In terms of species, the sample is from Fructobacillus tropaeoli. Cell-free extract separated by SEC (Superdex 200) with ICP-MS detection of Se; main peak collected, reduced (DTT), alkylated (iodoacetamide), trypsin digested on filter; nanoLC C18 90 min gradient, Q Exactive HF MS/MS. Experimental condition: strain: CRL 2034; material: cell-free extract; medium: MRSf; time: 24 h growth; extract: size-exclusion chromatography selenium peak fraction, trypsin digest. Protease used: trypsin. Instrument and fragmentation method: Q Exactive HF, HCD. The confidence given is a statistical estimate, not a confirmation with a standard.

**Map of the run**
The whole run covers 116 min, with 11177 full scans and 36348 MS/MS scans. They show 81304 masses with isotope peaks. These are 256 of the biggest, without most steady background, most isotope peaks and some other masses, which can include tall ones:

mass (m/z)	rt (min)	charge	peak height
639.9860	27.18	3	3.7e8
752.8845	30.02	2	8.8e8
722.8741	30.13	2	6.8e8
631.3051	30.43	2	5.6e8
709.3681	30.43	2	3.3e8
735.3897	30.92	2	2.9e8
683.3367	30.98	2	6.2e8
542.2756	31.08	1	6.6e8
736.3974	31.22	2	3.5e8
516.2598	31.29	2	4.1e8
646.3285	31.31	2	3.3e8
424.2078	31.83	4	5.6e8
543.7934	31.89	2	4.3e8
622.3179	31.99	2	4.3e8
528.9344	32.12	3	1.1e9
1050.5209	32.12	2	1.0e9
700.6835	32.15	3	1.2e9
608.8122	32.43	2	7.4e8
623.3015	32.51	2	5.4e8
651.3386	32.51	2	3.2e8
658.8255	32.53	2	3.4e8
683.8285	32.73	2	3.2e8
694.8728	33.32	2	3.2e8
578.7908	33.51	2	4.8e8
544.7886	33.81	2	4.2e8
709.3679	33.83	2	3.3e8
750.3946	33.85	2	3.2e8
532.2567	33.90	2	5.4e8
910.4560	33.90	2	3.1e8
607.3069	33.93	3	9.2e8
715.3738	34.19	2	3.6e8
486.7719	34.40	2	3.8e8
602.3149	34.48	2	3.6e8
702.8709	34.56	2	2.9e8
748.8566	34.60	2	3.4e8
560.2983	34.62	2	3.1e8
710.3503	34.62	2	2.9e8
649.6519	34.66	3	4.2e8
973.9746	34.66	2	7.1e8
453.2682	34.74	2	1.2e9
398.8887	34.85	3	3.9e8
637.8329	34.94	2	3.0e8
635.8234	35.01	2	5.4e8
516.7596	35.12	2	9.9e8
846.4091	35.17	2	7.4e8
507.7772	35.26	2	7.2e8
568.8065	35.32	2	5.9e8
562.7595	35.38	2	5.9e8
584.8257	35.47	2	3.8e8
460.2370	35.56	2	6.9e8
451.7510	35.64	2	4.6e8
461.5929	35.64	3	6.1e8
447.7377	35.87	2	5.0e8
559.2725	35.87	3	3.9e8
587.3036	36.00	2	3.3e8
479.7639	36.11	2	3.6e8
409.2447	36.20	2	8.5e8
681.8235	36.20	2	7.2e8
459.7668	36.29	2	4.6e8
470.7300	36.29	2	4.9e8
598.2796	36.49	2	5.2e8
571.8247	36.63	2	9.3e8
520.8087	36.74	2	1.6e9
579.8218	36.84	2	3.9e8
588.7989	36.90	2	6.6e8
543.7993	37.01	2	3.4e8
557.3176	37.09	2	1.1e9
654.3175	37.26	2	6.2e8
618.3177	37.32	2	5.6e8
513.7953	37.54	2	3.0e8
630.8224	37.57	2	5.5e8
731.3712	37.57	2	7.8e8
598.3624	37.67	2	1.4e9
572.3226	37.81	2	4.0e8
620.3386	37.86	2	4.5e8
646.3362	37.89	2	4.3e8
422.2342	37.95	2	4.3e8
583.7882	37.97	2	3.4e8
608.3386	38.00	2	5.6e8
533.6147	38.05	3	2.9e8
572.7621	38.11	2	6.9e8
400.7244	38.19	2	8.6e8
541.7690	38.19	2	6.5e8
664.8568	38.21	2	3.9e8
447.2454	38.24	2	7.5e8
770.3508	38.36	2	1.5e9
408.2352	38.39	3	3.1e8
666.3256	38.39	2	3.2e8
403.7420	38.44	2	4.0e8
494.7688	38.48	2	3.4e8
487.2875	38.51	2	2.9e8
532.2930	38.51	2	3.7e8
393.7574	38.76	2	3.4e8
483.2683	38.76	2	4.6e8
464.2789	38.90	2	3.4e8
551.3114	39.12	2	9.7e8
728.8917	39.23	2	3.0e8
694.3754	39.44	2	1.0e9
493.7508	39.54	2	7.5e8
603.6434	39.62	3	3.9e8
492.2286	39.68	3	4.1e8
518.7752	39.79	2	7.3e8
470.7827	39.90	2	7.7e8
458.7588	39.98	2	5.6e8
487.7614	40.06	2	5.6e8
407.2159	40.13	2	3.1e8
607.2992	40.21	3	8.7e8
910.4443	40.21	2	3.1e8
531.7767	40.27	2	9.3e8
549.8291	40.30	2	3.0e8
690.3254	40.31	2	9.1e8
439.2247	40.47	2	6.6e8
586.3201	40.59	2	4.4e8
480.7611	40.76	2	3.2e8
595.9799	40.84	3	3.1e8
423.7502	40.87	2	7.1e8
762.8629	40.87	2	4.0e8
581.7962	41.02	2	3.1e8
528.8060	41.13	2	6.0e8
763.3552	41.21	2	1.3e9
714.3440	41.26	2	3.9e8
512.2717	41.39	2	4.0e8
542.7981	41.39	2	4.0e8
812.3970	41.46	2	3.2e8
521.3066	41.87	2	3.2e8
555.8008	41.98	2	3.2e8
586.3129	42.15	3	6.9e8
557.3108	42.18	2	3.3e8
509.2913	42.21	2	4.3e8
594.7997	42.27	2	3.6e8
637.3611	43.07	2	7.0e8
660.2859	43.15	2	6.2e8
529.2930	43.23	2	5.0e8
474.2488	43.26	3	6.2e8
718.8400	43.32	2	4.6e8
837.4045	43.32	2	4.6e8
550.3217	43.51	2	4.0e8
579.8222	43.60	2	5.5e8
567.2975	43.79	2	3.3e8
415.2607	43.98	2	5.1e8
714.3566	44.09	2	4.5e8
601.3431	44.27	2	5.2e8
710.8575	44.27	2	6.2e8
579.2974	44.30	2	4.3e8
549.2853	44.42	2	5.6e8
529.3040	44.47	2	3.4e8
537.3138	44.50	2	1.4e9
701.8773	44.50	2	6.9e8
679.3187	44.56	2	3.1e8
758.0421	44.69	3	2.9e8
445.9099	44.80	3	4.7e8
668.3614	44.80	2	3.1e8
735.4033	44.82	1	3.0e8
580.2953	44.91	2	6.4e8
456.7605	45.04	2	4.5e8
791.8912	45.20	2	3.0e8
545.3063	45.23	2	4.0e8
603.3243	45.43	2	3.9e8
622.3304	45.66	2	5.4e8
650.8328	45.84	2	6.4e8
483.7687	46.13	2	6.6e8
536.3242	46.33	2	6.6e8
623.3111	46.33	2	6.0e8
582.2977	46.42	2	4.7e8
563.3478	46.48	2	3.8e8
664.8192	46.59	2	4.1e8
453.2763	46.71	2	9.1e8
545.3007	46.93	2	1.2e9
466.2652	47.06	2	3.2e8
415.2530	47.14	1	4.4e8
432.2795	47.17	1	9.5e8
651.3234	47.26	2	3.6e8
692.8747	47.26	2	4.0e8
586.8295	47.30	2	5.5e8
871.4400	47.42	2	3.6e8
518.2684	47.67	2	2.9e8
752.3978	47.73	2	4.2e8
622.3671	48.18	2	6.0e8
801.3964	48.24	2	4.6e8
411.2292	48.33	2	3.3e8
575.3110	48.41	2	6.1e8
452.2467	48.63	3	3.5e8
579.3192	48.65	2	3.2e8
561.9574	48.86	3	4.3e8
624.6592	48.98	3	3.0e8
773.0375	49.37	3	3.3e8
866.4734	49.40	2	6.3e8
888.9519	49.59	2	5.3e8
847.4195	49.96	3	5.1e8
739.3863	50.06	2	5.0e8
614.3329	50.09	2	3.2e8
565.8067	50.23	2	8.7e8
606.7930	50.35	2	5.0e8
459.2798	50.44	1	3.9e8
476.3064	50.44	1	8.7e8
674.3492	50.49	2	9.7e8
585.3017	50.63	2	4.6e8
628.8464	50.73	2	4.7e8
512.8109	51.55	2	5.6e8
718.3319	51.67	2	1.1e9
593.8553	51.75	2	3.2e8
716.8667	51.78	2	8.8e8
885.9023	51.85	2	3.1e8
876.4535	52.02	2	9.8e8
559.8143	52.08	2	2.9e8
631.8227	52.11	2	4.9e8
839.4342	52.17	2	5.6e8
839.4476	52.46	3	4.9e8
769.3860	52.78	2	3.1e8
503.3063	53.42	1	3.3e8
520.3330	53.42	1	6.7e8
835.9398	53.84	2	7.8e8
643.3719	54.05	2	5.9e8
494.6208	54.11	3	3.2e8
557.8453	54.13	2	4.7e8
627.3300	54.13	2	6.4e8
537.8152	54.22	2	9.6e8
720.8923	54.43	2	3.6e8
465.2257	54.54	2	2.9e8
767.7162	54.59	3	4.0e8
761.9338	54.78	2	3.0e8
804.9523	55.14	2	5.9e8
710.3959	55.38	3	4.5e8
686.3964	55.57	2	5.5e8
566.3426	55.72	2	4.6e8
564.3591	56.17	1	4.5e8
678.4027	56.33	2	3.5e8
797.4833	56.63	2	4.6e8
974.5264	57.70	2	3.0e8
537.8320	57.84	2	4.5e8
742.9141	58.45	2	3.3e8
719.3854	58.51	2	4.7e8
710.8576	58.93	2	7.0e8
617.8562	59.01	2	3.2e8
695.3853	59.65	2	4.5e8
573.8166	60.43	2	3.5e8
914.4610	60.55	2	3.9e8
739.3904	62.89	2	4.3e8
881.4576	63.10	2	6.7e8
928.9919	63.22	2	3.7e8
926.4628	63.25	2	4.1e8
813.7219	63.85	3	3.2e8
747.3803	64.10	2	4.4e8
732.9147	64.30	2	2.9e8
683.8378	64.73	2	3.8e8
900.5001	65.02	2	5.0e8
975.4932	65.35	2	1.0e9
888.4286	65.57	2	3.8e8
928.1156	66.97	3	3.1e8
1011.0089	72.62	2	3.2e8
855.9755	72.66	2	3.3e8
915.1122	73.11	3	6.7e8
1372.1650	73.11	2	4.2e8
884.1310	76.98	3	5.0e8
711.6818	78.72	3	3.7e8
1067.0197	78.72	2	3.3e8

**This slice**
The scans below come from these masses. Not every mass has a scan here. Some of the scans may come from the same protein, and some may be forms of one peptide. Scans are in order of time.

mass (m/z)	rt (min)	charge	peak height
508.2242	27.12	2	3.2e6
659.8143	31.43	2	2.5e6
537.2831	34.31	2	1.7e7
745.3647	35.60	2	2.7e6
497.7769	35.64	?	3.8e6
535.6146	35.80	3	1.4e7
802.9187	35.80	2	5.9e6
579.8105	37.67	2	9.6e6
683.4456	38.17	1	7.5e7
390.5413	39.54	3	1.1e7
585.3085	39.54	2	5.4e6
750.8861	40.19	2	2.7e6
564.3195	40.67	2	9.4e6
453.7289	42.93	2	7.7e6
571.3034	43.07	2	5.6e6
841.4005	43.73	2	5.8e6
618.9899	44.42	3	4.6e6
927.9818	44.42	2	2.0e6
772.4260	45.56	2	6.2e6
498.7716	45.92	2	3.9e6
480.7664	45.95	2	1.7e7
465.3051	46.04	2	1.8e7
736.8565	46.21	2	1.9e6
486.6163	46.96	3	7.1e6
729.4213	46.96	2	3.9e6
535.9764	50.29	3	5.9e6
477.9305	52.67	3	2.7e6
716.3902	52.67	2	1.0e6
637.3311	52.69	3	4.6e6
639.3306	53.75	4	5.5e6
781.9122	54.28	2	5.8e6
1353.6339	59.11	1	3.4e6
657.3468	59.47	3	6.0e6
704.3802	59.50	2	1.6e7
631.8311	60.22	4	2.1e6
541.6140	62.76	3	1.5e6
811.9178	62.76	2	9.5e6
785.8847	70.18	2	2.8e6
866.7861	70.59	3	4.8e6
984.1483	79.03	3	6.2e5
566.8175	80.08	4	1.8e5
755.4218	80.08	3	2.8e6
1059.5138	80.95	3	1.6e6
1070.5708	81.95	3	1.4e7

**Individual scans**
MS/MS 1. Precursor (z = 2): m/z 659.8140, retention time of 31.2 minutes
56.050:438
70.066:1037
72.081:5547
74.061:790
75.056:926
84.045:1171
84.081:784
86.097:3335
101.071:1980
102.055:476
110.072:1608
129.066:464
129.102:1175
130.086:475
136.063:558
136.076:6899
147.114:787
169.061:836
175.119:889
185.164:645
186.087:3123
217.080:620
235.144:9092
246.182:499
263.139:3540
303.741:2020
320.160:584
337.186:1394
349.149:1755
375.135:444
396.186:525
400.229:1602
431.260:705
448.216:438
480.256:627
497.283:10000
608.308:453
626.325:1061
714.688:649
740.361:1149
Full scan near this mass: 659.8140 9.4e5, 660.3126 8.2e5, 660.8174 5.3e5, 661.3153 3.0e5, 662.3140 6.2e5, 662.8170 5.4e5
Best match: not identified

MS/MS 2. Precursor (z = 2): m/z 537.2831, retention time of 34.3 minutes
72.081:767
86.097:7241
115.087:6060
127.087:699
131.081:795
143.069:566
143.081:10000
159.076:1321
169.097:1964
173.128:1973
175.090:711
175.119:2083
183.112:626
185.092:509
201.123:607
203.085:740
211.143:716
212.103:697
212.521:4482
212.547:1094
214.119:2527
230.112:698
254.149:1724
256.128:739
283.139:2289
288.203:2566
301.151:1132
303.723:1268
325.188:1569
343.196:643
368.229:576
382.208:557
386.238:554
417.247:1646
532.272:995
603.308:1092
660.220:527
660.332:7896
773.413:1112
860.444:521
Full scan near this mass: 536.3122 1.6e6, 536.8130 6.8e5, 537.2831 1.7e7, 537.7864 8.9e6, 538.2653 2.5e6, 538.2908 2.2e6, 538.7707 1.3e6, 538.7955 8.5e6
Best match: AAASLGADEIR - secure
Labelled peaks: 143.081 [b2+]; 660.332 [y6+]; 86.097 [L/I immonium]; 115.087 [a2+]; 288.203 [y2+]; 214.119 [b3+]; 283.139 [b4-H2O+]; 175.119 [y1+]; 173.128 [int SL-CO]; 417.247 [y3+]; 159.076 [int AS]; 301.151 [b4+]; 773.413 [y7+]; 603.308 [y5+]; 532.272 [y4+]; 131.081 [int AS-CO]; 230.112 [int AAS]; 212.103 [int AAS-H2O]; 343.196 [int AASL]; 183.112 [int SL-H2O]; 201.123 [int SL]; 860.444 [y8+]

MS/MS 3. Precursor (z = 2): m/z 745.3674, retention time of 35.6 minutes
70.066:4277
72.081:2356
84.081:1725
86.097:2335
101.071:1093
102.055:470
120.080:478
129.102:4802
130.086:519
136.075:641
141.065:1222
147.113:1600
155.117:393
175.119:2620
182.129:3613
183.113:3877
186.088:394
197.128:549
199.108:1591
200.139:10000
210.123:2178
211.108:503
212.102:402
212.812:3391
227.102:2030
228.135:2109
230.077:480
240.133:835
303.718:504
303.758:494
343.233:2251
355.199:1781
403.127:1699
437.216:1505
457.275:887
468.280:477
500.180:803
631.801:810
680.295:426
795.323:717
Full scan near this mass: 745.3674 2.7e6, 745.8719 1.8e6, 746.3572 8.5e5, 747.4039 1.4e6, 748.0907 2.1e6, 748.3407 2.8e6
Best match: QVPEKLDQDFDR - probable
Labelled peaks: 200.139 [a2+]; 70.066 [P immonium]; 175.119 [y1+]; 72.081 [V immonium]; 86.097 [L/I immonium]; 210.123 [b2-H2O+]; 228.135 [b2+]; 227.102 [int PE]; 355.199 [int PEK]; 84.081 [K-NH3 immonium]; 199.108 [int PE-CO]; 437.216 [y3+]; 101.071 [a1+]; 631.801 [y10++]; 795.323 [y6+]; 197.128 [int VP]; 211.108 [b2-NH3+]; 120.080 [F immonium]; 468.280 [int PEKL]; 102.055 [E immonium]; 680.295 [y5+]

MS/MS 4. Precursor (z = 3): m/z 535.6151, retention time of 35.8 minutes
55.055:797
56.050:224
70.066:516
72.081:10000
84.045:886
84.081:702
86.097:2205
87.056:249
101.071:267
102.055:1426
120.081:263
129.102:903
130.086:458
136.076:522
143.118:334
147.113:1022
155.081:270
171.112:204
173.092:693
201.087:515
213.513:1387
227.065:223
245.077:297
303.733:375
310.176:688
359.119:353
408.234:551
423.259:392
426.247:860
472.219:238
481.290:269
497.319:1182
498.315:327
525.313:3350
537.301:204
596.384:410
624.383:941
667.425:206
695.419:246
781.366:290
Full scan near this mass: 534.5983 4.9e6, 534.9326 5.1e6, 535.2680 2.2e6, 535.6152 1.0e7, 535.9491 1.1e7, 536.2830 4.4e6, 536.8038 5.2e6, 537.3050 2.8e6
Best match: RPATVVAEDENLYK - secure
Labelled peaks: 72.081 [V immonium]; 525.313 [b5+]; 86.097 [L/I immonium]; 102.055 [E immonium]; 497.319 [a5+]; 147.113 [y1+]; 624.383 [b6+]; 129.102 [y1-H2O+]; 84.045 [E-H2O immonium]; 426.247 [b4+]; 84.081 [K-NH3 immonium]; 173.092 [int AT]; 310.176 [y2+]; 408.234 [b4-H2O+]; 136.076 [Y immonium]; 70.066 [P immonium]; 201.087 [int AE]; 130.086 [y1-NH3+]; 596.384 [a6+]; 423.259 [y3+]; 359.119 [int DEN]; 143.118 [int VA-CO]; 245.077 [int ED]; 781.366 [y6+]; 155.081 [int AT-H2O]; 87.056 [N immonium]; 695.419 [b7+]; 227.065 [int ED-H2O]; 667.425 [a7+]; 171.112 [int VA]; 537.301 [y4+]

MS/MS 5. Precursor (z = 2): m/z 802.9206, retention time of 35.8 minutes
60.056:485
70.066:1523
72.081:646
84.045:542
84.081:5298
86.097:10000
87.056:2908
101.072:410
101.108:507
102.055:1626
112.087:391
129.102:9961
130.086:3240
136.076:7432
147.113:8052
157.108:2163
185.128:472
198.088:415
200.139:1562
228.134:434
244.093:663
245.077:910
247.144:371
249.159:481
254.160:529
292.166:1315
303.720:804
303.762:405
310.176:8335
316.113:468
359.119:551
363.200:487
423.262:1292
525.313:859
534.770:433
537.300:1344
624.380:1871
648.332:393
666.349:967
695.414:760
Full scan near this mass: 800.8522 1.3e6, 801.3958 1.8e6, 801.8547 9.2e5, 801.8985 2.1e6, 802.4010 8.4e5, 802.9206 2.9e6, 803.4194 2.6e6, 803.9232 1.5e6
The same neutral mass as scan 4, in a different charge state and at about the same time. Shared peaks include that scan's b5+, b6+, b7+, y1+, y2+, y3+ and y4+.
Best match: RPATVVAEDENLYK - secure
Labelled peaks: 86.097 [L/I immonium]; 129.102 [y1-H2O+]; 310.176 [y2+]; 147.113 [y1+]; 136.076 [Y immonium]; 84.081 [K-NH3 immonium]; 130.086 [y1-NH3+]; 87.056 [N immonium]; 624.380 [b6+]; 102.055 [E immonium]; 200.139 [int NL-CO]; 70.066 [P immonium]; 537.300 [y4+]; 292.166 [y2-H2O+]; 423.262 [y3+]; 666.349 [y5+]; 245.077 [int ED]; 525.313 [b5+]; 695.414 [b7+]; 244.093 [int EN]; 72.081 [V immonium]; 359.119 [int DEN]; 84.045 [E-H2O immonium]; 254.160 [b2+]; 101.108 [K immonium]; 316.113 [int AED]; 228.134 [int NL]; 534.770 [b10++]; 648.332 [b12++]; 112.087 [R-NH3 immonium]

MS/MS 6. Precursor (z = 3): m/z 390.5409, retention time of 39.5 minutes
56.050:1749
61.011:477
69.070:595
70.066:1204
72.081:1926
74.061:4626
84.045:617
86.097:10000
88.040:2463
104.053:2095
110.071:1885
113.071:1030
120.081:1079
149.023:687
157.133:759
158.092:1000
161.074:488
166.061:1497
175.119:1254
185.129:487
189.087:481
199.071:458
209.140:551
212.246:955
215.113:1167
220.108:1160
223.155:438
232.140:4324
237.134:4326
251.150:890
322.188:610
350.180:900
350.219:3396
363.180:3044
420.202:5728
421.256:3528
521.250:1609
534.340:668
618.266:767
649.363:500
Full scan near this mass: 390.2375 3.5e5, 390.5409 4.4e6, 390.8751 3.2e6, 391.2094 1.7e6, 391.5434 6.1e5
Best match: VHLAIDTGMGR - secure
Labelled peaks: 86.097 [L/I immonium]; 420.202 [y4+]; 74.061 [T immonium]; 237.134 [b2+]; 232.140 [y2+]; 421.256 [b4+]; 350.219 [b3+]; 363.180 [y3+]; 88.040 [D immonium]; 104.053 [M immonium]; 72.081 [V immonium]; 110.071 [H immonium]; 521.250 [y5+]; 175.119 [y1+]; 215.113 [y2-NH3+]; 158.092 [y1-NH3+]; 251.150 [int HL]; 618.266 [y6-H2O+]; 157.133 [int LA-CO]; 534.340 [b5+]; 322.188 [int HLA]; 209.140 [a2+]; 649.363 [b6+]; 185.129 [int LA]; 223.155 [int HL-CO]

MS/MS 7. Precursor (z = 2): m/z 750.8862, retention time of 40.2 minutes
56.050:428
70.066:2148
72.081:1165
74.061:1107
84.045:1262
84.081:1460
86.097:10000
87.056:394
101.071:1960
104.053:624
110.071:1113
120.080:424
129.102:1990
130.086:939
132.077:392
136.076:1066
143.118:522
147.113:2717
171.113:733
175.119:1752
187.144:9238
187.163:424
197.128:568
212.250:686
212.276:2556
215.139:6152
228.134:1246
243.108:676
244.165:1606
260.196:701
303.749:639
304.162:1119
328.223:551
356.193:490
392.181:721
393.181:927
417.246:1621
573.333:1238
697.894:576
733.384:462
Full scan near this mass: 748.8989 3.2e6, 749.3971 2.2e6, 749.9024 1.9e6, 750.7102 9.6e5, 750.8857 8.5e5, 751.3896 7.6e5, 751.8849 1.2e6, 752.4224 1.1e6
Best match: TILNQENDGVIER - secure
Labelled peaks: 86.097 [L/I immonium]; 187.144 [a2+]; 215.139 [b2+]; 101.071 [Q immonium]; 175.119 [y1+]; 417.246 [y3+]; 84.045 [E-H2O immonium]; 228.134 [int LN]; 573.333 [y5+]; 72.081 [V immonium]; 304.162 [y2+]; 74.061 [a1+]; 243.108 [int NQ]; 197.128 [b2-H2O+]; 328.223 [b3+]; 356.193 [int LNQ]; 87.056 [N immonium]

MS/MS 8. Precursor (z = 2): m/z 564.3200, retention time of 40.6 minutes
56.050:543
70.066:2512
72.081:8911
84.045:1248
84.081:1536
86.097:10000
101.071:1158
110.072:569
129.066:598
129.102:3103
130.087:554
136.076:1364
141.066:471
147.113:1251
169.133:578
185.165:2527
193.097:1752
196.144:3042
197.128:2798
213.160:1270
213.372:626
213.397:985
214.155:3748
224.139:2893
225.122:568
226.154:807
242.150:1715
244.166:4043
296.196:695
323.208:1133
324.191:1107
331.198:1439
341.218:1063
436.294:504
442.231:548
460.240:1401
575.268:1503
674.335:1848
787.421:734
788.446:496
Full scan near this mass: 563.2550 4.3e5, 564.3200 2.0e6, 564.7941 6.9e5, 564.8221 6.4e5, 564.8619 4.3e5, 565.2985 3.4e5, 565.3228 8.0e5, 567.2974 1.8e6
Best match: QLVIVDESPK - secure
Labelled peaks: 86.097 [L/I immonium]; 72.081 [V immonium]; 244.166 [y2+]; 214.155 [a2+]; 129.102 [y1-H2O+]; 224.139 [b2-H2O+]; 185.165 [int LV-CO]; 70.066 [P immonium]; 674.335 [y6+]; 242.150 [b2+]; 84.081 [K-NH3 immonium]; 575.268 [y5+]; 331.198 [y3+]; 460.240 [y4+]; 213.160 [int LV]; 147.113 [y1+]; 84.045 [E-H2O immonium]; 101.071 [a1+]; 323.208 [b3-H2O+]; 324.191 [b3-NH3+]; 341.218 [b3+]; 226.154 [y2-H2O+]; 787.421 [y7+]; 225.122 [b2-NH3+]; 130.087 [y1-NH3+]; 442.231 [y4-H2O+]; 436.294 [b4-H2O+]

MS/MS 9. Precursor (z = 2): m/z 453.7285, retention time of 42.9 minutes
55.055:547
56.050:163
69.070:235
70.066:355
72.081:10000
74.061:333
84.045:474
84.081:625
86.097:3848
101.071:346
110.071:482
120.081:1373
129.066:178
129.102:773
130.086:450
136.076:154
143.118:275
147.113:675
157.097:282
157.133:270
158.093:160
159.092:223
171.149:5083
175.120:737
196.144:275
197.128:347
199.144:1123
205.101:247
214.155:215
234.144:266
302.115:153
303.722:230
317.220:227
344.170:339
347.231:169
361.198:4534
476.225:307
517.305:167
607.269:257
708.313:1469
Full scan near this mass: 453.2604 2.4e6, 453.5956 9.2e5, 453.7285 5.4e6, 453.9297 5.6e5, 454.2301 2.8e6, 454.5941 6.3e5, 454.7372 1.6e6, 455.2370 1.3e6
Best match: VVTMDWR - secure
Labelled peaks: 72.081 [V immonium]; 171.149 [a2+]; 361.198 [y2+]; 708.313 [y5+]; 199.144 [b2+]; 175.120 [y1+]; 344.170 [y2-NH3+]; 74.061 [T immonium]; 476.225 [y3+]; 607.269 [y4+]; 159.092 [W immonium]; 158.093 [y1-NH3+]; 302.115 [int DW]

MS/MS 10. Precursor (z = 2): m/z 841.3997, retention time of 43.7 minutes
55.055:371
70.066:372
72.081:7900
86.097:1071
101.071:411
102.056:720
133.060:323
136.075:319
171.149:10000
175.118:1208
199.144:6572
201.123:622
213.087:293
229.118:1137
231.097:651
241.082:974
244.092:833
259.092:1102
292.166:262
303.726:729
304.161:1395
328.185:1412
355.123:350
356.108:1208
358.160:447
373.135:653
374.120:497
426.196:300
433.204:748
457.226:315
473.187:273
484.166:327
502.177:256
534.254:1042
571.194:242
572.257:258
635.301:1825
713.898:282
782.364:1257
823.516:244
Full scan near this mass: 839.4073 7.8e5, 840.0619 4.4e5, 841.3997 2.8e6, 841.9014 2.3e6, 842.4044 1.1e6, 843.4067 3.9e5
Best match: VVEEDQSLFTTEER - secure
Labelled peaks: 171.149 [a2+]; 72.081 [V immonium]; 199.144 [b2+]; 635.301 [y5+]; 328.185 [b3+]; 304.161 [y2+]; 782.364 [y6+]; 175.118 [y1+]; 356.108 [int EED-H2O]; 229.118 [int VE]; 259.092 [int EE]; 86.097 [L/I immonium]; 534.254 [y4+]; 241.082 [int EE-H2O]; 244.092 [int DQ]; 433.204 [y3+]; 102.056 [E immonium]; 373.135 [int EDQ]; 231.097 [int TE]; 201.123 [int SL]; 374.120 [int EED]; 358.160 [int VEE]; 101.071 [Q immonium]; 355.123 [int EDQ-H2O]; 457.226 [b4+]; 213.087 [int TE-H2O]; 473.187 [int VEED]; 572.257 [b5+]; 502.177 [int EEDQ]

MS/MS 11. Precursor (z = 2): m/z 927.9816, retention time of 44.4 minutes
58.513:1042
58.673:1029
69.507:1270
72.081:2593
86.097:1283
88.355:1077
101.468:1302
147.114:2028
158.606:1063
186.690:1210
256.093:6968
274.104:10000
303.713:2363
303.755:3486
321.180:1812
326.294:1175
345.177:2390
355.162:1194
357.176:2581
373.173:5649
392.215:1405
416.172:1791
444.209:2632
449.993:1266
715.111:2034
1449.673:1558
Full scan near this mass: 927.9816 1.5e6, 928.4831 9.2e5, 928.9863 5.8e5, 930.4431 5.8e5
Best match: DSAVAADALVVTGGHVASSK - probable
Labelled peaks: 274.104 [b3+]; 256.093 [b3-H2O+]; 373.173 [b4+]; 444.209 [b5+]; 72.081 [V immonium]; 357.176 [int VAAD]; 345.177 [a4+]; 147.114 [y1+]; 321.180 [y3+]; 392.215 [y4+]; 86.097 [L/I immonium]; 355.162 [b4-H2O+]

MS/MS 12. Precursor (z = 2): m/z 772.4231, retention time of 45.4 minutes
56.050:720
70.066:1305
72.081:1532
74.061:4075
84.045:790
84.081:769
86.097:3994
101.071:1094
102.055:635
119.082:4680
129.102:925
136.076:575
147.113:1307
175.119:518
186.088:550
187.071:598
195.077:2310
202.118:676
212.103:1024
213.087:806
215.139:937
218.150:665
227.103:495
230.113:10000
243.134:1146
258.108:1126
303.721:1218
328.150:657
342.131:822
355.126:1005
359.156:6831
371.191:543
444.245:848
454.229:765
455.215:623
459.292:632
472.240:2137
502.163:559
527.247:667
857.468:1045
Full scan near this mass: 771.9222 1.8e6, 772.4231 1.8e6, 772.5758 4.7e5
Best match: unassigned

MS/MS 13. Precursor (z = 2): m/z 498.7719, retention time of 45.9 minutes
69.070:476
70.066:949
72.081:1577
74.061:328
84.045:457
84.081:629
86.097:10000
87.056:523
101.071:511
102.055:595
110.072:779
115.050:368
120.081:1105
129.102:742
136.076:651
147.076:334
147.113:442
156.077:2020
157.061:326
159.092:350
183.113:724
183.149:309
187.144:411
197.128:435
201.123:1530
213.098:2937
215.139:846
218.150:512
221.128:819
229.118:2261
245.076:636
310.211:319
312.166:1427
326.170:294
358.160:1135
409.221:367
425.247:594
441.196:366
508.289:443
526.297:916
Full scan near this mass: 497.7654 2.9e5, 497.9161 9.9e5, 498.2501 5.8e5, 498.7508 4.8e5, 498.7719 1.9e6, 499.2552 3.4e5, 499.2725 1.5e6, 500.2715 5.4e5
Best match: IDEITLVGH - secure
Labelled peaks: 86.097 [L/I immonium]; 213.098 [y2+]; 229.118 [b2+]; 156.077 [y1+]; 72.081 [V immonium]; 201.123 [a2+]; 312.166 [y3+]; 358.160 [b3+]; 526.297 [y5+]; 215.139 [int IT]; 110.072 [H immonium]; 245.076 [int DE]; 102.055 [E immonium]; 425.247 [y4+]; 84.045 [E-H2O immonium]; 508.289 [y5-H2O+]; 197.128 [int IT-H2O]; 187.144 [int IT-CO]; 74.061 [T immonium]

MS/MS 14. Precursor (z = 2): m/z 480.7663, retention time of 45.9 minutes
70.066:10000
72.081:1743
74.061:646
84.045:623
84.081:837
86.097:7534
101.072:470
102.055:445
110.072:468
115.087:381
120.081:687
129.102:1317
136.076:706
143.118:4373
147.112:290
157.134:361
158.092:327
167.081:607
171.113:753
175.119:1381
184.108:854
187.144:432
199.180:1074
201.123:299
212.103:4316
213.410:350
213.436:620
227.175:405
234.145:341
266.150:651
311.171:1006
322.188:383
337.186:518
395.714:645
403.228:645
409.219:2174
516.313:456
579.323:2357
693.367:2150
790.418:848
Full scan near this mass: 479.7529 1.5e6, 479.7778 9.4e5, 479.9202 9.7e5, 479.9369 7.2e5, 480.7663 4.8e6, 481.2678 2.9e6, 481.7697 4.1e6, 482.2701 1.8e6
Best match: GLPNVASFR - secure
Labelled peaks: 70.066 [P immonium]; 86.097 [L/I immonium]; 143.118 [a2+]; 212.103 [int PN]; 579.323 [y5+]; 409.219 [y3+]; 693.367 [y6+]; 72.081 [V immonium]; 175.119 [y1+]; 311.171 [int PNV]; 184.108 [int PN-CO]; 790.418 [y7+]; 171.113 [b2+]; 120.081 [F immonium]; 395.714 [y7++]; 322.188 [y2+]; 158.092 [y1-NH3+]

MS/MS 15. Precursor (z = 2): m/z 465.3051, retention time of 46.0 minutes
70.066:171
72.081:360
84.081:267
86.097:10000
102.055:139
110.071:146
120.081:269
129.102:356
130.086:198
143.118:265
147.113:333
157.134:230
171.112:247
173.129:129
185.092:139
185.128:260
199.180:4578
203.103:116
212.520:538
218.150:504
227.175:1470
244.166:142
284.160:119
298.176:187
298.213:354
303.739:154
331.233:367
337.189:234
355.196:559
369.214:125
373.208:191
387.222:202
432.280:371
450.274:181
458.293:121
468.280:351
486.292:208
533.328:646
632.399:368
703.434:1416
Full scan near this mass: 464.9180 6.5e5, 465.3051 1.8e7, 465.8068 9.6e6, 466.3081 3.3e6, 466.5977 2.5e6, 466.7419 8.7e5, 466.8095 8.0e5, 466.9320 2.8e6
Best match: LLAVTTLAK - secure
Labelled peaks: 86.097 [L/I immonium]; 199.180 [a2+]; 227.175 [b2+]; 703.434 [y7+]; 533.328 [y5+]; 218.150 [y2+]; 432.280 [y4+]; 632.399 [y6+]; 331.233 [y3+]; 72.081 [V immonium]; 129.102 [y1-H2O+]; 298.213 [b3+]; 147.113 [y1+]; 84.081 [K-NH3 immonium]; 143.118 [int AV-CO]; 185.128 [int LA]; 171.112 [int AV]; 157.134 [int LA-CO]; 387.222 [int TTLA]; 130.086 [y1-NH3+]; 373.208 [int AVTT]; 185.092 [int TT-H2O]; 203.103 [int TT]

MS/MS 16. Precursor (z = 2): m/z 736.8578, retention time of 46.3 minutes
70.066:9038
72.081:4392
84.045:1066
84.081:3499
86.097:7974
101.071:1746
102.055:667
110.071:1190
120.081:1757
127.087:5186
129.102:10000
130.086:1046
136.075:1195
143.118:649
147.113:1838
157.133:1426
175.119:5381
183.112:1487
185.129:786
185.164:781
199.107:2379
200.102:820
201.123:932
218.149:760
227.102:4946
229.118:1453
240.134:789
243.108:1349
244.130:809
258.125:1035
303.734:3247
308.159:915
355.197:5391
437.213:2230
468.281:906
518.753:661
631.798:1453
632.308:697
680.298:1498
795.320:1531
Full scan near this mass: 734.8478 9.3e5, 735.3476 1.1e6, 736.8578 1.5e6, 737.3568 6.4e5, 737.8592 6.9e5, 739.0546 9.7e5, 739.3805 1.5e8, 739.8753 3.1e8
Relative to scan 3, this peptide measures about 17.02 Da lighter. Recurring here: that scan's y1+, y3+, y5+, y6+ and y10++.
Best match: (-17.03)-QVPEKLDQDFDR - secure
Labelled peaks: 70.066 [P immonium]; 86.097 [L/I immonium]; 355.197 [int PEK]; 175.119 [y1+]; 227.102 [int PE]; 72.081 [V immonium]; 84.081 [K-NH3 immonium]; 199.107 [int PE-CO]; 437.213 [y3+]; 120.081 [F immonium]; 101.071 [Q immonium]; 795.320 [y6+]; 680.298 [y5+]; 183.112 [a2+]; 229.118 [int LD]; 631.798 [y10++]; 84.045 [a1+]; 201.123 [int LD-CO]; 308.159 [b3+]; 468.281 [int PEKL]; 102.055 [E immonium]; 518.753 [b9++]

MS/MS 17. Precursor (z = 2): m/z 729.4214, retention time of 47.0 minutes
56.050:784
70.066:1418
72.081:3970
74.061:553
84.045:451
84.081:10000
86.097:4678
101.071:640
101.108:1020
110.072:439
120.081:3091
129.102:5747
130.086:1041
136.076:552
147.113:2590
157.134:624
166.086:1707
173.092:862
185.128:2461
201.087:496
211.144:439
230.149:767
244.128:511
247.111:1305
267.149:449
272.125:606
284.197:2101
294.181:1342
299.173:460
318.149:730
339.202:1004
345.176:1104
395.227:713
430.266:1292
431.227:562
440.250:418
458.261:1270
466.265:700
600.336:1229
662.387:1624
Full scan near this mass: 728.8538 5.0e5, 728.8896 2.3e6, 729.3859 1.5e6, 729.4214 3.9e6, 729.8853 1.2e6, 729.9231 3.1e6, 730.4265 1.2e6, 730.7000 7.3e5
Best match: KTDLPLQPVATFK - secure
Labelled peaks: 84.081 [K-NH3 immonium]; 129.102 [y1-H2O+]; 86.097 [L/I immonium]; 72.081 [V immonium]; 120.081 [F immonium]; 147.113 [y1+]; 662.387 [y6+]; 70.066 [P immonium]; 294.181 [y2+]; 430.266 [a4+]; 458.261 [b4+]; 345.176 [b3+]; 130.086 [y1-NH3+]; 101.108 [a1+]; 339.202 [int PLQ]; 173.092 [int AT]; 230.149 [b2+]; 395.227 [y3+]; 466.265 [y4+]; 101.071 [Q immonium]; 74.061 [T immonium]; 84.045 [Q-NH3 immonium]; 211.144 [int LP]; 440.250 [b4-H2O+]

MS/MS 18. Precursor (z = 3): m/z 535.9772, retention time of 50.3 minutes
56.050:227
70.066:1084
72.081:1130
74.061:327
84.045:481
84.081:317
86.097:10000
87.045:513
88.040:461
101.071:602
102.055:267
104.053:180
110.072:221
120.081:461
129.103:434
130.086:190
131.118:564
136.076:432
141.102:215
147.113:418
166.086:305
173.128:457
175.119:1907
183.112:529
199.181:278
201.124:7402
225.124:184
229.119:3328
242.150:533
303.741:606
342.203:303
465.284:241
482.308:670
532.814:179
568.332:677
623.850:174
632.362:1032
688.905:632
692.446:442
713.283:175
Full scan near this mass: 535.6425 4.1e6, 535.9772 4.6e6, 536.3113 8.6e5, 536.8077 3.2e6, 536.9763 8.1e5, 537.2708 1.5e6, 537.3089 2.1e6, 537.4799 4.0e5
Best match: DLLQASERPLPPLR picked at isotope +1 - secure
Labelled peaks: 86.097 [L/I immonium]; 201.124 [a2+]; 229.119 [b2+]; 175.119 [y1+]; 70.066 [P immonium]; 632.362 [y11++]; 568.332 [y10++]; 482.308 [y4+]; 688.905 [y12++]; 101.071 [Q immonium]; 242.150 [int LQ]; 84.045 [E-H2O immonium]; 88.040 [a1+]; 692.446 [y6+]; 342.203 [b3+]; 102.055 [E immonium]; 465.284 [y4-NH3+]; 532.814 [y9++]; 623.850 [y11-NH3++]

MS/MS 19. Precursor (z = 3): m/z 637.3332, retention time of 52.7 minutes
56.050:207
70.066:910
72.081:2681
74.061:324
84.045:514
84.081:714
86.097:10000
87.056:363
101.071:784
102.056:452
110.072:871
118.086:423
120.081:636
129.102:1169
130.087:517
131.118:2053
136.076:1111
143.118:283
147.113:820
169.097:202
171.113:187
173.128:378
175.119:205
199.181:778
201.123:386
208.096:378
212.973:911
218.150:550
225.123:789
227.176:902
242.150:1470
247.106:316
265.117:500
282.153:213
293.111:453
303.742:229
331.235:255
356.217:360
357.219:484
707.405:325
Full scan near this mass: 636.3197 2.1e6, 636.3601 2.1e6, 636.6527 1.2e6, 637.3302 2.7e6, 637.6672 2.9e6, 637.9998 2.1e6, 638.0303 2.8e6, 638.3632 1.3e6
Best match: LQYEQSFAHVGFATLAK - probable
Labelled peaks: 86.097 [L/I immonium]; 72.081 [V immonium]; 242.150 [b2+]; 129.102 [y1-H2O+]; 136.076 [Y immonium]; 110.072 [H immonium]; 147.113 [y1+]; 225.123 [b2-NH3+]; 101.071 [Q immonium]; 84.081 [K-NH3 immonium]; 120.081 [F immonium]; 218.150 [y2+]; 130.087 [y1-NH3+]; 84.045 [E-H2O immonium]; 265.117 [int YE-CO]; 293.111 [int YE]; 102.056 [E immonium]; 201.123 [y2-NH3+]; 707.405 [y7+]; 74.061 [y1++]; 331.235 [y3+]

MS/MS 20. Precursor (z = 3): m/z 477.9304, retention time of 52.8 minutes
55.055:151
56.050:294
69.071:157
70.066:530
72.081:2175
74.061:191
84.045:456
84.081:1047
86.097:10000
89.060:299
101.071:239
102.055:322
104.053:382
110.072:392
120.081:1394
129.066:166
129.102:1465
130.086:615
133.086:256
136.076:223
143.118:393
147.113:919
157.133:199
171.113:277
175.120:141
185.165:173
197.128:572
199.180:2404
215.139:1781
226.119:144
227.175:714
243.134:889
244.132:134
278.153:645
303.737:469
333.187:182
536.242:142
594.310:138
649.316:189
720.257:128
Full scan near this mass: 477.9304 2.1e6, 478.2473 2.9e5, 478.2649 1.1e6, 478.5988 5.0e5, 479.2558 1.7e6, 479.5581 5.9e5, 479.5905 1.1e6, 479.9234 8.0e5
Best match: LLEIADKLEEMK - probable
Labelled peaks: 86.097 [L/I immonium]; 199.180 [a2+]; 215.139 [int LE-CO]; 129.102 [y1-H2O+]; 84.081 [K-NH3 immonium]; 147.113 [y1+]; 243.134 [int LE]; 227.175 [b2+]; 278.153 [y2+]; 130.086 [y1-NH3+]; 84.045 [E-H2O immonium]; 104.053 [M immonium]; 102.055 [E immonium]; 74.061 [y1++]; 649.316 [y5+]; 536.242 [y4+]; 594.310 [y10-H2O++]

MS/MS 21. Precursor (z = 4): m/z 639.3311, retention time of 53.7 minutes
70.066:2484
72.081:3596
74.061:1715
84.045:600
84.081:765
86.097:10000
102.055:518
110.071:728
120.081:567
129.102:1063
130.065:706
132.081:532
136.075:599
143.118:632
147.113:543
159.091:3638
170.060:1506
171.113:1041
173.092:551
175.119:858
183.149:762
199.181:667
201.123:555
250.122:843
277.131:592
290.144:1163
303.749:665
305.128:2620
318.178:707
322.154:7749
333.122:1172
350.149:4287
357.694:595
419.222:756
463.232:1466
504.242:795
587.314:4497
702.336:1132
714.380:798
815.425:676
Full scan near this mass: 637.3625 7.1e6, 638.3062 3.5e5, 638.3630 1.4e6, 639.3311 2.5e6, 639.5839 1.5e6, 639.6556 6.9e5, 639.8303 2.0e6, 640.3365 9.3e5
Best match: VAHNYESQDKEVLLLTPLVDDR - probable
Labelled peaks: 86.097 [L/I immonium]; 72.081 [V immonium]; 70.066 [P immonium]; 74.061 [T immonium]; 290.144 [y2+]; 171.113 [b2+]; 175.119 [y1+]; 714.380 [y6+]; 504.242 [y4+]; 84.081 [K-NH3 immonium]; 110.071 [H immonium]; 815.425 [y7+]; 143.118 [a2+]; 84.045 [E-H2O immonium]; 136.075 [Y immonium]; 357.694 [y6++]; 102.055 [E immonium]

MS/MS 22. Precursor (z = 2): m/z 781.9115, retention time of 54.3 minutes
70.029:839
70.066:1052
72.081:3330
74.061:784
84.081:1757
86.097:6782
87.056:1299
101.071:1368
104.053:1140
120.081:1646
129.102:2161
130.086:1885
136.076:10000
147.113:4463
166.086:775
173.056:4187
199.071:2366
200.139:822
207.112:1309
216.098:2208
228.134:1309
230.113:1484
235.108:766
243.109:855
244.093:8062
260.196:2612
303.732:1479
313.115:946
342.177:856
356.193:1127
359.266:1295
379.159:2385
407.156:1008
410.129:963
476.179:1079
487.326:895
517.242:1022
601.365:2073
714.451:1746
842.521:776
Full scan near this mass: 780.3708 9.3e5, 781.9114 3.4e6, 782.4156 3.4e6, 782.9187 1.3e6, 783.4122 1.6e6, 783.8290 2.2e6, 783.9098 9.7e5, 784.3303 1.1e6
Best match: N(+0.98)GAYSNLQLNQVIK - secure
Labelled peaks: 136.076 [Y immonium]; 244.093 [b3+]; 86.097 [L/I immonium]; 147.113 [y1+]; 173.056 [b2+]; 72.081 [V immonium]; 260.196 [y2+]; 379.159 [a4+]; 216.098 [a3+]; 129.102 [y1-H2O+]; 601.365 [y5+]; 130.086 [y1-NH3+]; 84.081 [K-NH3 immonium]; 714.451 [y6+]; 101.071 [Q immonium]; 207.112 [int AY-CO]; 228.134 [int NL]; 87.056 [N immonium]; 359.266 [y3+]; 356.193 [int NLQ]; 476.179 [b5-H2O+]; 407.156 [b4+]; 487.326 [y4+]; 342.177 [int NQV]; 243.109 [int NQ]; 200.139 [int NL-CO]; 235.108 [int AY]

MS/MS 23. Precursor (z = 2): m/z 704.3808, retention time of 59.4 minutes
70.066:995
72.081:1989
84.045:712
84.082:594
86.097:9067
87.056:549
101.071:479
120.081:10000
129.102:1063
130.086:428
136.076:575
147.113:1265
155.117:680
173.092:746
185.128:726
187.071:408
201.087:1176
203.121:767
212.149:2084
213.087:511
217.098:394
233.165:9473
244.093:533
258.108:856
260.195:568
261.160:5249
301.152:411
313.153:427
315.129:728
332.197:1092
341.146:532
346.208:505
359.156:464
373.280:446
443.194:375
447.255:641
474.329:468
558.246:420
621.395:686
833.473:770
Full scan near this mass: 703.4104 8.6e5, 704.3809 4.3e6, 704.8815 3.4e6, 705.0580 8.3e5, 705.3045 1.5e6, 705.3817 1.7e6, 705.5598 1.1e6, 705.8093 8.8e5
Best match: FLAENPDFTLLK - secure
Labelled peaks: 120.081 [F immonium]; 233.165 [a2+]; 86.097 [L/I immonium]; 261.160 [b2+]; 147.113 [y1+]; 201.087 [int AE]; 332.197 [b3+]; 129.102 [y1-H2O+]; 70.066 [P immonium]; 833.473 [y7+]; 173.092 [int AE-CO]; 315.129 [int AEN]; 185.128 [int LA]; 84.045 [E-H2O immonium]; 621.395 [y5+]; 84.082 [K-NH3 immonium]; 260.195 [y2+]; 87.056 [N immonium]; 244.093 [int EN]; 341.146 [int ENP]; 213.087 [int PD]; 474.329 [y4+]; 373.280 [y3+]; 130.086 [y1-NH3+]; 558.246 [b5-NH3+]

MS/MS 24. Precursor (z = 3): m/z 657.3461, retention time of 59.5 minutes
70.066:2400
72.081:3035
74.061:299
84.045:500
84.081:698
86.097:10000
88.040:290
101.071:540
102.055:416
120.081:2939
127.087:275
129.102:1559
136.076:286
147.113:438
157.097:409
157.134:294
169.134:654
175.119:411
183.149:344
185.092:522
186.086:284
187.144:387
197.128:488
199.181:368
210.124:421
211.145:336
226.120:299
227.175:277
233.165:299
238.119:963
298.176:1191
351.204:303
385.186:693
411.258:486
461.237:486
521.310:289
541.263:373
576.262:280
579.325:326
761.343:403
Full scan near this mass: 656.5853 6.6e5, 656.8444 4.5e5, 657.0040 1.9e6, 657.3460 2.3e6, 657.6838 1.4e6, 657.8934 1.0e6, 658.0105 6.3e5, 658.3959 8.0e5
Best match: PVPINTDVILFGQDGQEK - favoured
Labelled peaks: 86.097 [L/I immonium]; 72.081 [V immonium]; 120.081 [F immonium]; 70.066 [P immonium]; 129.102 [y1-H2O+]; 84.081 [K-NH3 immonium]; 169.134 [a2+]; 101.071 [Q immonium]; 84.045 [E-H2O immonium]; 197.128 [b2+]; 461.237 [y4+]; 147.113 [y1+]; 102.055 [E immonium]; 761.343 [y7+]; 541.263 [int PINTD]; 199.181 [int IL-CO]; 183.149 [int PI-CO]; 211.145 [int PI]; 74.061 [y1++]; 88.040 [D immonium]; 521.310 [b5+]; 186.086 [int GQ]; 576.262 [y5+]; 227.175 [int IL]

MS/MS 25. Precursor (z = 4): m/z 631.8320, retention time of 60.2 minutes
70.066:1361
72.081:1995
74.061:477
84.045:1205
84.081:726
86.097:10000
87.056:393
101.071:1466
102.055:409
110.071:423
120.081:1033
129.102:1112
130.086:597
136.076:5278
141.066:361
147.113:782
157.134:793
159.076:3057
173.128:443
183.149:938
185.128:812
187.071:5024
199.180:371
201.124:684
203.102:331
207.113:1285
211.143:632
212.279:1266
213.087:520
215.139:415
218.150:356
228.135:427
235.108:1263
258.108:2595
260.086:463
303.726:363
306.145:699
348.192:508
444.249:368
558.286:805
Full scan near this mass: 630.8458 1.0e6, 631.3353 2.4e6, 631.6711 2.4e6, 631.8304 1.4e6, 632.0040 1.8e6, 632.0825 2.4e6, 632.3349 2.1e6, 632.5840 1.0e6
Best match: TTQIAQYLSGDATVLALDIHEHK - uncertain
Labelled peaks: 86.097 [L/I immonium]; 136.076 [Y immonium]; 187.071 [int DA]; 159.076 [int DA-CO]; 72.081 [V immonium]; 101.071 [Q immonium]; 207.113 [y3++]; 84.045 [E-H2O immonium]; 129.102 [y1-H2O+]; 185.128 [int IA]; 157.134 [int IA-CO]; 147.113 [y1+]; 84.081 [K-NH3 immonium]; 201.124 [int LS]; 130.086 [y1-NH3+]; 74.061 [y1++]; 173.128 [int LS-CO]; 110.071 [H immonium]; 102.055 [E immonium]; 444.249 [b4+]; 203.102 [b2+]

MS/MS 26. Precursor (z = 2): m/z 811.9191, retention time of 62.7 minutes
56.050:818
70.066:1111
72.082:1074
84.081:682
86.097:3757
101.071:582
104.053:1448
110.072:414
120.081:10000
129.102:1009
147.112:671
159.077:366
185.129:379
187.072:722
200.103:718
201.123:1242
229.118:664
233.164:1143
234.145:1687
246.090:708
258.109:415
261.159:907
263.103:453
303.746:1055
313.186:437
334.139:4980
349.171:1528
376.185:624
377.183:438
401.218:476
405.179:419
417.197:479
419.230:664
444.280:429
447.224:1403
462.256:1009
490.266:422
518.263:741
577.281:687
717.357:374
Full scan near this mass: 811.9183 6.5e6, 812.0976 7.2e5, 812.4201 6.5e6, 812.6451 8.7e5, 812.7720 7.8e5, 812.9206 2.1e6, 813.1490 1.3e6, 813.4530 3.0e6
Best match: ADFLAQVTSLDIDSK - secure
Labelled peaks: 120.081 [F immonium]; 334.139 [b3+]; 86.097 [L/I immonium]; 234.145 [y2+]; 349.171 [y3+]; 447.224 [b4+]; 201.123 [int VT]; 233.164 [int FL-CO]; 72.082 [V immonium]; 129.102 [y1-H2O+]; 462.256 [y4+]; 261.159 [int FL]; 518.263 [b5+]; 187.072 [b2+]; 200.103 [int AQ]; 577.281 [y5+]; 84.081 [K-NH3 immonium]; 147.112 [y1+]; 229.118 [int LD]; 419.230 [a4+]; 376.185 [int DFL]; 101.071 [Q immonium]; 417.197 [int TSLD]; 263.103 [int DF]; 313.186 [int LAQ]; 490.266 [a5+]; 185.129 [int LA]; 159.077 [a2+]

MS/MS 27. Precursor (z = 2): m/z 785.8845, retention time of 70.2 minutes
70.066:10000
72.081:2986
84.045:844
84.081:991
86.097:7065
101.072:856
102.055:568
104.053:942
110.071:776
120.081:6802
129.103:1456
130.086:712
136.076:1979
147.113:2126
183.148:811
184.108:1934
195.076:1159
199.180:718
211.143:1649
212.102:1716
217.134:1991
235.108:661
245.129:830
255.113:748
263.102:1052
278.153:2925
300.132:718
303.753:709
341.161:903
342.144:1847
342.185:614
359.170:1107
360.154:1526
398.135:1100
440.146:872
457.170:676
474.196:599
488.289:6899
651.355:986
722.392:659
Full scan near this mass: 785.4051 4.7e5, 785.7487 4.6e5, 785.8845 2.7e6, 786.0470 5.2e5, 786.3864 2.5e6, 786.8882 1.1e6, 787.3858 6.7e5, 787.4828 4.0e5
Best match: NPFDFDLAYPLMK - secure
Labelled peaks: 70.066 [P immonium]; 86.097 [L/I immonium]; 488.289 [y4+]; 120.081 [F immonium]; 278.153 [y2+]; 147.113 [y1+]; 217.134 [int PF-CO]; 136.076 [Y immonium]; 184.108 [a2+]; 342.144 [b3-NH3+]; 212.102 [b2+]; 211.143 [int PL]; 360.154 [int PFD]; 129.103 [y1-H2O+]; 195.076 [b2-NH3+]; 359.170 [b3+]; 263.102 [int FD]; 84.081 [K-NH3 immonium]; 651.355 [y5+]; 104.053 [M immonium]; 341.161 [b3-H2O+]; 245.129 [int PF]; 183.148 [int PL-CO]; 130.086 [y1-NH3+]; 457.170 [b4-NH3+]; 235.108 [int AY]; 722.392 [y6+]; 342.185 [int PLM]; 474.196 [b4+]

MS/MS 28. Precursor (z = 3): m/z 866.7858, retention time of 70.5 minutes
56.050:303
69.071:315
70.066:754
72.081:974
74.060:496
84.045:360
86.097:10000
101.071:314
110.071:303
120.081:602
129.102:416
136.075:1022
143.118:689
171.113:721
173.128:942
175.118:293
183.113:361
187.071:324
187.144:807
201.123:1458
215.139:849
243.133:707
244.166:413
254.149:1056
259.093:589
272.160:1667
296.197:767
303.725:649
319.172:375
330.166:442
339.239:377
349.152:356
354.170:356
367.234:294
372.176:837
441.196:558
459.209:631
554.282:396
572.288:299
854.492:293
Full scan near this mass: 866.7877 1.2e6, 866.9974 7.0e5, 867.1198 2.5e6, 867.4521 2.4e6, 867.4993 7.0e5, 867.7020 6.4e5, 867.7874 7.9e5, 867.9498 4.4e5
Best match: ISIEELAEYGQSIPHEVLTGIGSR - uncertain
Labelled peaks: 86.097 [L/I immonium]; 272.160 [int LTG]; 201.123 [b2+]; 254.149 [int LTG-H2O]; 136.075 [Y immonium]; 72.081 [V immonium]; 173.128 [a2+]; 215.139 [int LT]; 372.176 [int IEE]; 187.144 [int LT-CO]; 296.197 [b3-H2O+]; 70.066 [P immonium]; 171.113 [int GI]; 243.133 [int IE]; 143.118 [int GI-CO]; 459.209 [int SIEE]; 259.093 [int EE]; 74.060 [T immonium]; 330.166 [int SIE]; 554.282 [b5-H2O+]; 319.172 [y3+]; 183.113 [b2-H2O+]; 84.045 [E-H2O immonium]; 349.152 [int YGQ]; 101.071 [Q immonium]; 110.071 [H immonium]; 572.288 [b5+]; 175.118 [y1+]

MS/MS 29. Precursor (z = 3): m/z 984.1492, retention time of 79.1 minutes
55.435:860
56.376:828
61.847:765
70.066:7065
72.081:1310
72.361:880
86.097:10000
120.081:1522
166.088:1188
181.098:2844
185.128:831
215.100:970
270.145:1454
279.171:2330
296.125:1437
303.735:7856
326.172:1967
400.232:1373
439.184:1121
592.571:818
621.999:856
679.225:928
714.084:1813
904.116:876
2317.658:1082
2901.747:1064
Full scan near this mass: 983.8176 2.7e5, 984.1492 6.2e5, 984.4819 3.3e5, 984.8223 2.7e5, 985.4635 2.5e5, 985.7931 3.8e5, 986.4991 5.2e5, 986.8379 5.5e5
Best match: no peptide assigned

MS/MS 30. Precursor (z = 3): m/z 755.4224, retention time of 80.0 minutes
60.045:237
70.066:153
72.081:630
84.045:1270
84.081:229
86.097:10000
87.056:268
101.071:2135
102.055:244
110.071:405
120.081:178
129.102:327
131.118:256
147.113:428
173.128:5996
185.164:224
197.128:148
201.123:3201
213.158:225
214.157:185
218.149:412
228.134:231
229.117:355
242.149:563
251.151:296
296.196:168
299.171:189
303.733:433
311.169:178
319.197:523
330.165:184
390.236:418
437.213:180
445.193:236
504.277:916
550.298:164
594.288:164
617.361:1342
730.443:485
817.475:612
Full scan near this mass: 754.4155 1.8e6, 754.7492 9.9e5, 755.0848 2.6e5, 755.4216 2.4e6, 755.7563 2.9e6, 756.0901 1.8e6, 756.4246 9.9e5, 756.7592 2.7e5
Best match: SLEDVLHLADLQLSILNATAK - secure
Labelled peaks: 86.097 [L/I immonium]; 173.128 [a2+]; 201.123 [b2+]; 101.071 [Q immonium]; 617.361 [y6+]; 84.045 [E-H2O immonium]; 504.277 [y5+]; 72.081 [V immonium]; 817.475 [y8+]; 242.149 [int LQ]; 319.197 [y3+]; 730.443 [y7+]; 147.113 [y1+]; 390.236 [y4+]; 218.149 [y2+]; 110.071 [H immonium]; 229.117 [int DL]; 129.102 [y1-H2O+]; 251.151 [int LH]; 87.056 [N immonium]; 102.055 [E immonium]; 60.045 [a1+]; 445.193 [b4+]; 228.134 [int LN]; 84.081 [K-NH3 immonium]; 213.158 [int VL]; 185.164 [int VL-CO]; 299.171 [int LNA]; 214.157 [int LQ-CO]; 330.165 [b3+]; 437.213 [int HLAD]

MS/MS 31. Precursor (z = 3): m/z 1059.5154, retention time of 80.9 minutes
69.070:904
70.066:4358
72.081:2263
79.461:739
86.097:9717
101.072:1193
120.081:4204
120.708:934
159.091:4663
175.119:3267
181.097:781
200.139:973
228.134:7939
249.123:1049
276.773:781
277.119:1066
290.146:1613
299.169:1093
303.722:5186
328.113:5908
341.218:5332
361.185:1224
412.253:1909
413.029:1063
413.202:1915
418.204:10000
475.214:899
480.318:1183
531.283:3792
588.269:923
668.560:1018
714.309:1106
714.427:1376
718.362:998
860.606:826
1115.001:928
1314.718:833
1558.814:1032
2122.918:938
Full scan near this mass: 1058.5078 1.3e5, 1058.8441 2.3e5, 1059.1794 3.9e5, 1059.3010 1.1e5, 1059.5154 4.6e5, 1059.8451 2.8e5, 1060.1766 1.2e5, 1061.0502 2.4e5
Best match: INILAGGPTEFWPDDIFEQEGQWLGADR picked at isotope +2 - probable
Labelled peaks: 418.204 [y4+]; 86.097 [L/I immonium]; 228.134 [b2+]; 328.113 [int PDD]; 341.218 [b3+]; 159.091 [W immonium]; 70.066 [P immonium]; 120.081 [F immonium]; 531.283 [y5+]; 175.119 [y1+]; 412.253 [int NILA]; 290.146 [y2+]; 361.185 [y3+]; 101.072 [Q immonium]; 299.169 [int LAGG]; 277.119 [int EF]; 249.123 [int EF-CO]; 200.139 [a2+]; 588.269 [int PDDIF]; 475.214 [int PTEF]; 181.097 [y3++]

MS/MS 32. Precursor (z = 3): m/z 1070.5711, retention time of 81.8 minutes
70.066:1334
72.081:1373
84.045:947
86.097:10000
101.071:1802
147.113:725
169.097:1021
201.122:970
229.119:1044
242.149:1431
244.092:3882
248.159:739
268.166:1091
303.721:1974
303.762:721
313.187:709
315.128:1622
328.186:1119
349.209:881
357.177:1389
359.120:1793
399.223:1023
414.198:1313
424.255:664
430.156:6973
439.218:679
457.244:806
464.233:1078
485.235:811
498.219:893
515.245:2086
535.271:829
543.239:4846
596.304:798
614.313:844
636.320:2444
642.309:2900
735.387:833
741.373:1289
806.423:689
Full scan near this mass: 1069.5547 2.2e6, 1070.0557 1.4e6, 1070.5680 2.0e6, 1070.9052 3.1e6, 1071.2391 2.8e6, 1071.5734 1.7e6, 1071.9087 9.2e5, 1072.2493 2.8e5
Best match: IQDVADM(+15.99)LPVSSLSFIEKYLTDLQARIK - uncertain
Labelled peaks: 86.097 [L/I immonium]; 642.309 [b6+]; 101.071 [Q immonium]; 242.149 [b2+]; 357.177 [b3+]; 72.081 [V immonium]; 70.066 [P immonium]; 414.198 [int QDVA]; 84.045 [E-H2O immonium]; 614.313 [a6+]; 147.113 [y1+]; 313.187 [int LQA]; 439.218 [b4-NH3+]

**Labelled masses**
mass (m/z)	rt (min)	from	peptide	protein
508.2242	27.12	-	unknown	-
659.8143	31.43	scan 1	unknown	-
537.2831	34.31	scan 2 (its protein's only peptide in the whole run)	AAASLGADEIR	thiN (rests on one peptide)
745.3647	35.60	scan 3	QVPEKLDQDFDR	16S rRNA (cytosine(967)-C(5))-methyltransferase (A0A3F3GX29)
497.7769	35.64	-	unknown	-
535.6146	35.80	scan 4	RPATVVAEDENLYK	tdk
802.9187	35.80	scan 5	RPATVVAEDENLYK	tdk
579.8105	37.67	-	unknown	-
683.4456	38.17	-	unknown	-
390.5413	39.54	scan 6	VHLAIDTGMGR	Alanine racemase (A0ABM9MU47)
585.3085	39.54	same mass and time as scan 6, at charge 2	VHLAIDTGMGR	Alanine racemase (A0ABM9MU47)
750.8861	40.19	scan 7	TILNQENDGVIER	16S rRNA (cytosine(967)-C(5))-methyltransferase (A0A3F3GX29)
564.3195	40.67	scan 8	QLVIVDESPK	Halo peroxidase (A0A3F3H0K3)
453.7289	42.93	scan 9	VVTMDWR	Halo peroxidase (A0A3F3H0K3)
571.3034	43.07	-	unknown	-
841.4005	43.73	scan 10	VVEEDQSLFTTEER	[Citrate [pro-3S]-lyase] ligase (A0ABN9YJR2)
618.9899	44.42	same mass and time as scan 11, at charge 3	DSAVAADALVVTGGHVASSK	16S rRNA (cytosine(967)-C(5))-methyltransferase (A0A3F3GX29)
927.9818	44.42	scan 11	DSAVAADALVVTGGHVASSK	16S rRNA (cytosine(967)-C(5))-methyltransferase (A0A3F3GX29)
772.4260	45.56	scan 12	unknown	-
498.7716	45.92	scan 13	IDEITLVGH	Halo peroxidase (A0A3F3H0K3)
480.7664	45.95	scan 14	GLPNVASFR	a variant or close relative of [Citrate [pro-3S]-lyase] ligase (A0ABN9YJR2)
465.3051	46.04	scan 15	LLAVTTLAK	16S rRNA (cytosine(967)-C(5))-methyltransferase (A0A3F3GX29)
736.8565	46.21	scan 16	(-17.03)-QVPEKLDQDFDR	16S rRNA (cytosine(967)-C(5))-methyltransferase (A0A3F3GX29)
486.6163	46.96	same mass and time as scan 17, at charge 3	KTDLPLQPVATFK	Alanine racemase (A0ABM9MU47)
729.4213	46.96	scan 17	KTDLPLQPVATFK	Alanine racemase (A0ABM9MU47)
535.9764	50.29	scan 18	DLLQASERPLPPLR picked at isotope +1	Alanine racemase (A0ABM9MU47)
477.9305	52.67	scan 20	LLEIADKLEEMK	tdk
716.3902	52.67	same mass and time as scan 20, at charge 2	LLEIADKLEEMK	tdk
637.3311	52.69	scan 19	LQYEQSFAHVGFATLAK	[Citrate [pro-3S]-lyase] ligase (A0ABN9YJR2)
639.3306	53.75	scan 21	VAHNYESQDKEVLLLTPLVDDR	tdk
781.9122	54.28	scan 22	N(+0.98)GAYSNLQLNQVIK	16S rRNA (cytosine(967)-C(5))-methyltransferase (A0A3F3GX29)
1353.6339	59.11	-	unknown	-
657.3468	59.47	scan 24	PVPINTDVILFGQDGQEK (uncertain)	Alanine racemase (A0ABM9MU47), if the peptide is right
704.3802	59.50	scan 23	FLAENPDFTLLK	16S rRNA (cytosine(967)-C(5))-methyltransferase (A0A3F3GX29)
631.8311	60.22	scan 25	TTQIAQYLSGDATVLALDIHEHK (uncertain)	16S rRNA (cytosine(967)-C(5))-methyltransferase (A0A3F3GX29), if the peptide is right
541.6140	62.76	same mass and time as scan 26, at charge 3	ADFLAQVTSLDIDSK	Alanine racemase (A0ABM9MU47)
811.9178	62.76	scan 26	ADFLAQVTSLDIDSK	Alanine racemase (A0ABM9MU47)
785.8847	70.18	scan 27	NPFDFDLAYPLMK	Halo peroxidase (A0A3F3H0K3)
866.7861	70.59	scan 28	ISIEELAEYGQSIPHEVLTGIGSR (uncertain)	Alanine racemase (A0ABM9MU47), if the peptide is right
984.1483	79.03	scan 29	unknown	-
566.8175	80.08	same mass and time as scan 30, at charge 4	SLEDVLHLADLQLSILNATAK	16S rRNA (cytosine(967)-C(5))-methyltransferase (A0A3F3GX29)
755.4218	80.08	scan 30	SLEDVLHLADLQLSILNATAK	16S rRNA (cytosine(967)-C(5))-methyltransferase (A0A3F3GX29)
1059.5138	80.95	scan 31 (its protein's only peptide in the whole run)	INILAGGPTEFWPDDIFEQEGQWLGADR picked at isotope +2	thiN (rests on one peptide)
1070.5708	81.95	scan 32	IQDVADM(+15.99)LPVSSLSFIEKYLTDLQARIK (uncertain)	[Citrate [pro-3S]-lyase] ligase (A0ABN9YJR2), if the peptide is right

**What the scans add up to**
- Scans 2 and 31: 2 peptides of Thiamine diphosphokinase (thiN, A0A3F3H830). These scans cover residues 3-30 and 87-97 of its 224 residues.
- Scans 3, 7, 11, 15, 16, 22, 23 and 30: 7 peptides of 16S rRNA (cytosine(967)-C(5))-methyltransferase (FTRO_0012820, A0A3F3GX29). These scans cover residues 13-21, 24-37, 210-229, 318-329, 353-373 and 387-411 of its 448 residues. Scan 25 may belong here too.
- Scans 4, 5, 20 and 21: 3 peptides of Thymidine kinase (tdk, A0ABM9MTZ6). These scans cover residues 22-43, 57-70 and 130-141 of its 196 residues.
- Scans 6, 17, 18 and 26: 4 peptides of Alanine racemase (R53137_KAKDMLNK_00771, A0ABM9MU47). These scans cover residues 121-145, 192-206 and 245-257 of its 379 residues. Scans 24 and 28 may belong here too.
- Scans 8, 9, 13 and 27: 4 peptides of Halo peroxidase (FTRO_0012020, A0A3F3H0K3). These scans cover residues 53-59, 89-97, 118-127 and 178-190 of its 264 residues.
- Scans 10, 14 and 19: 3 peptides of [Citrate [pro-3S]-lyase] ligase (R53137_KAKDMLNK_00192, A0ABN9YJR2) or of its close relatives. Scan 32 may belong here too.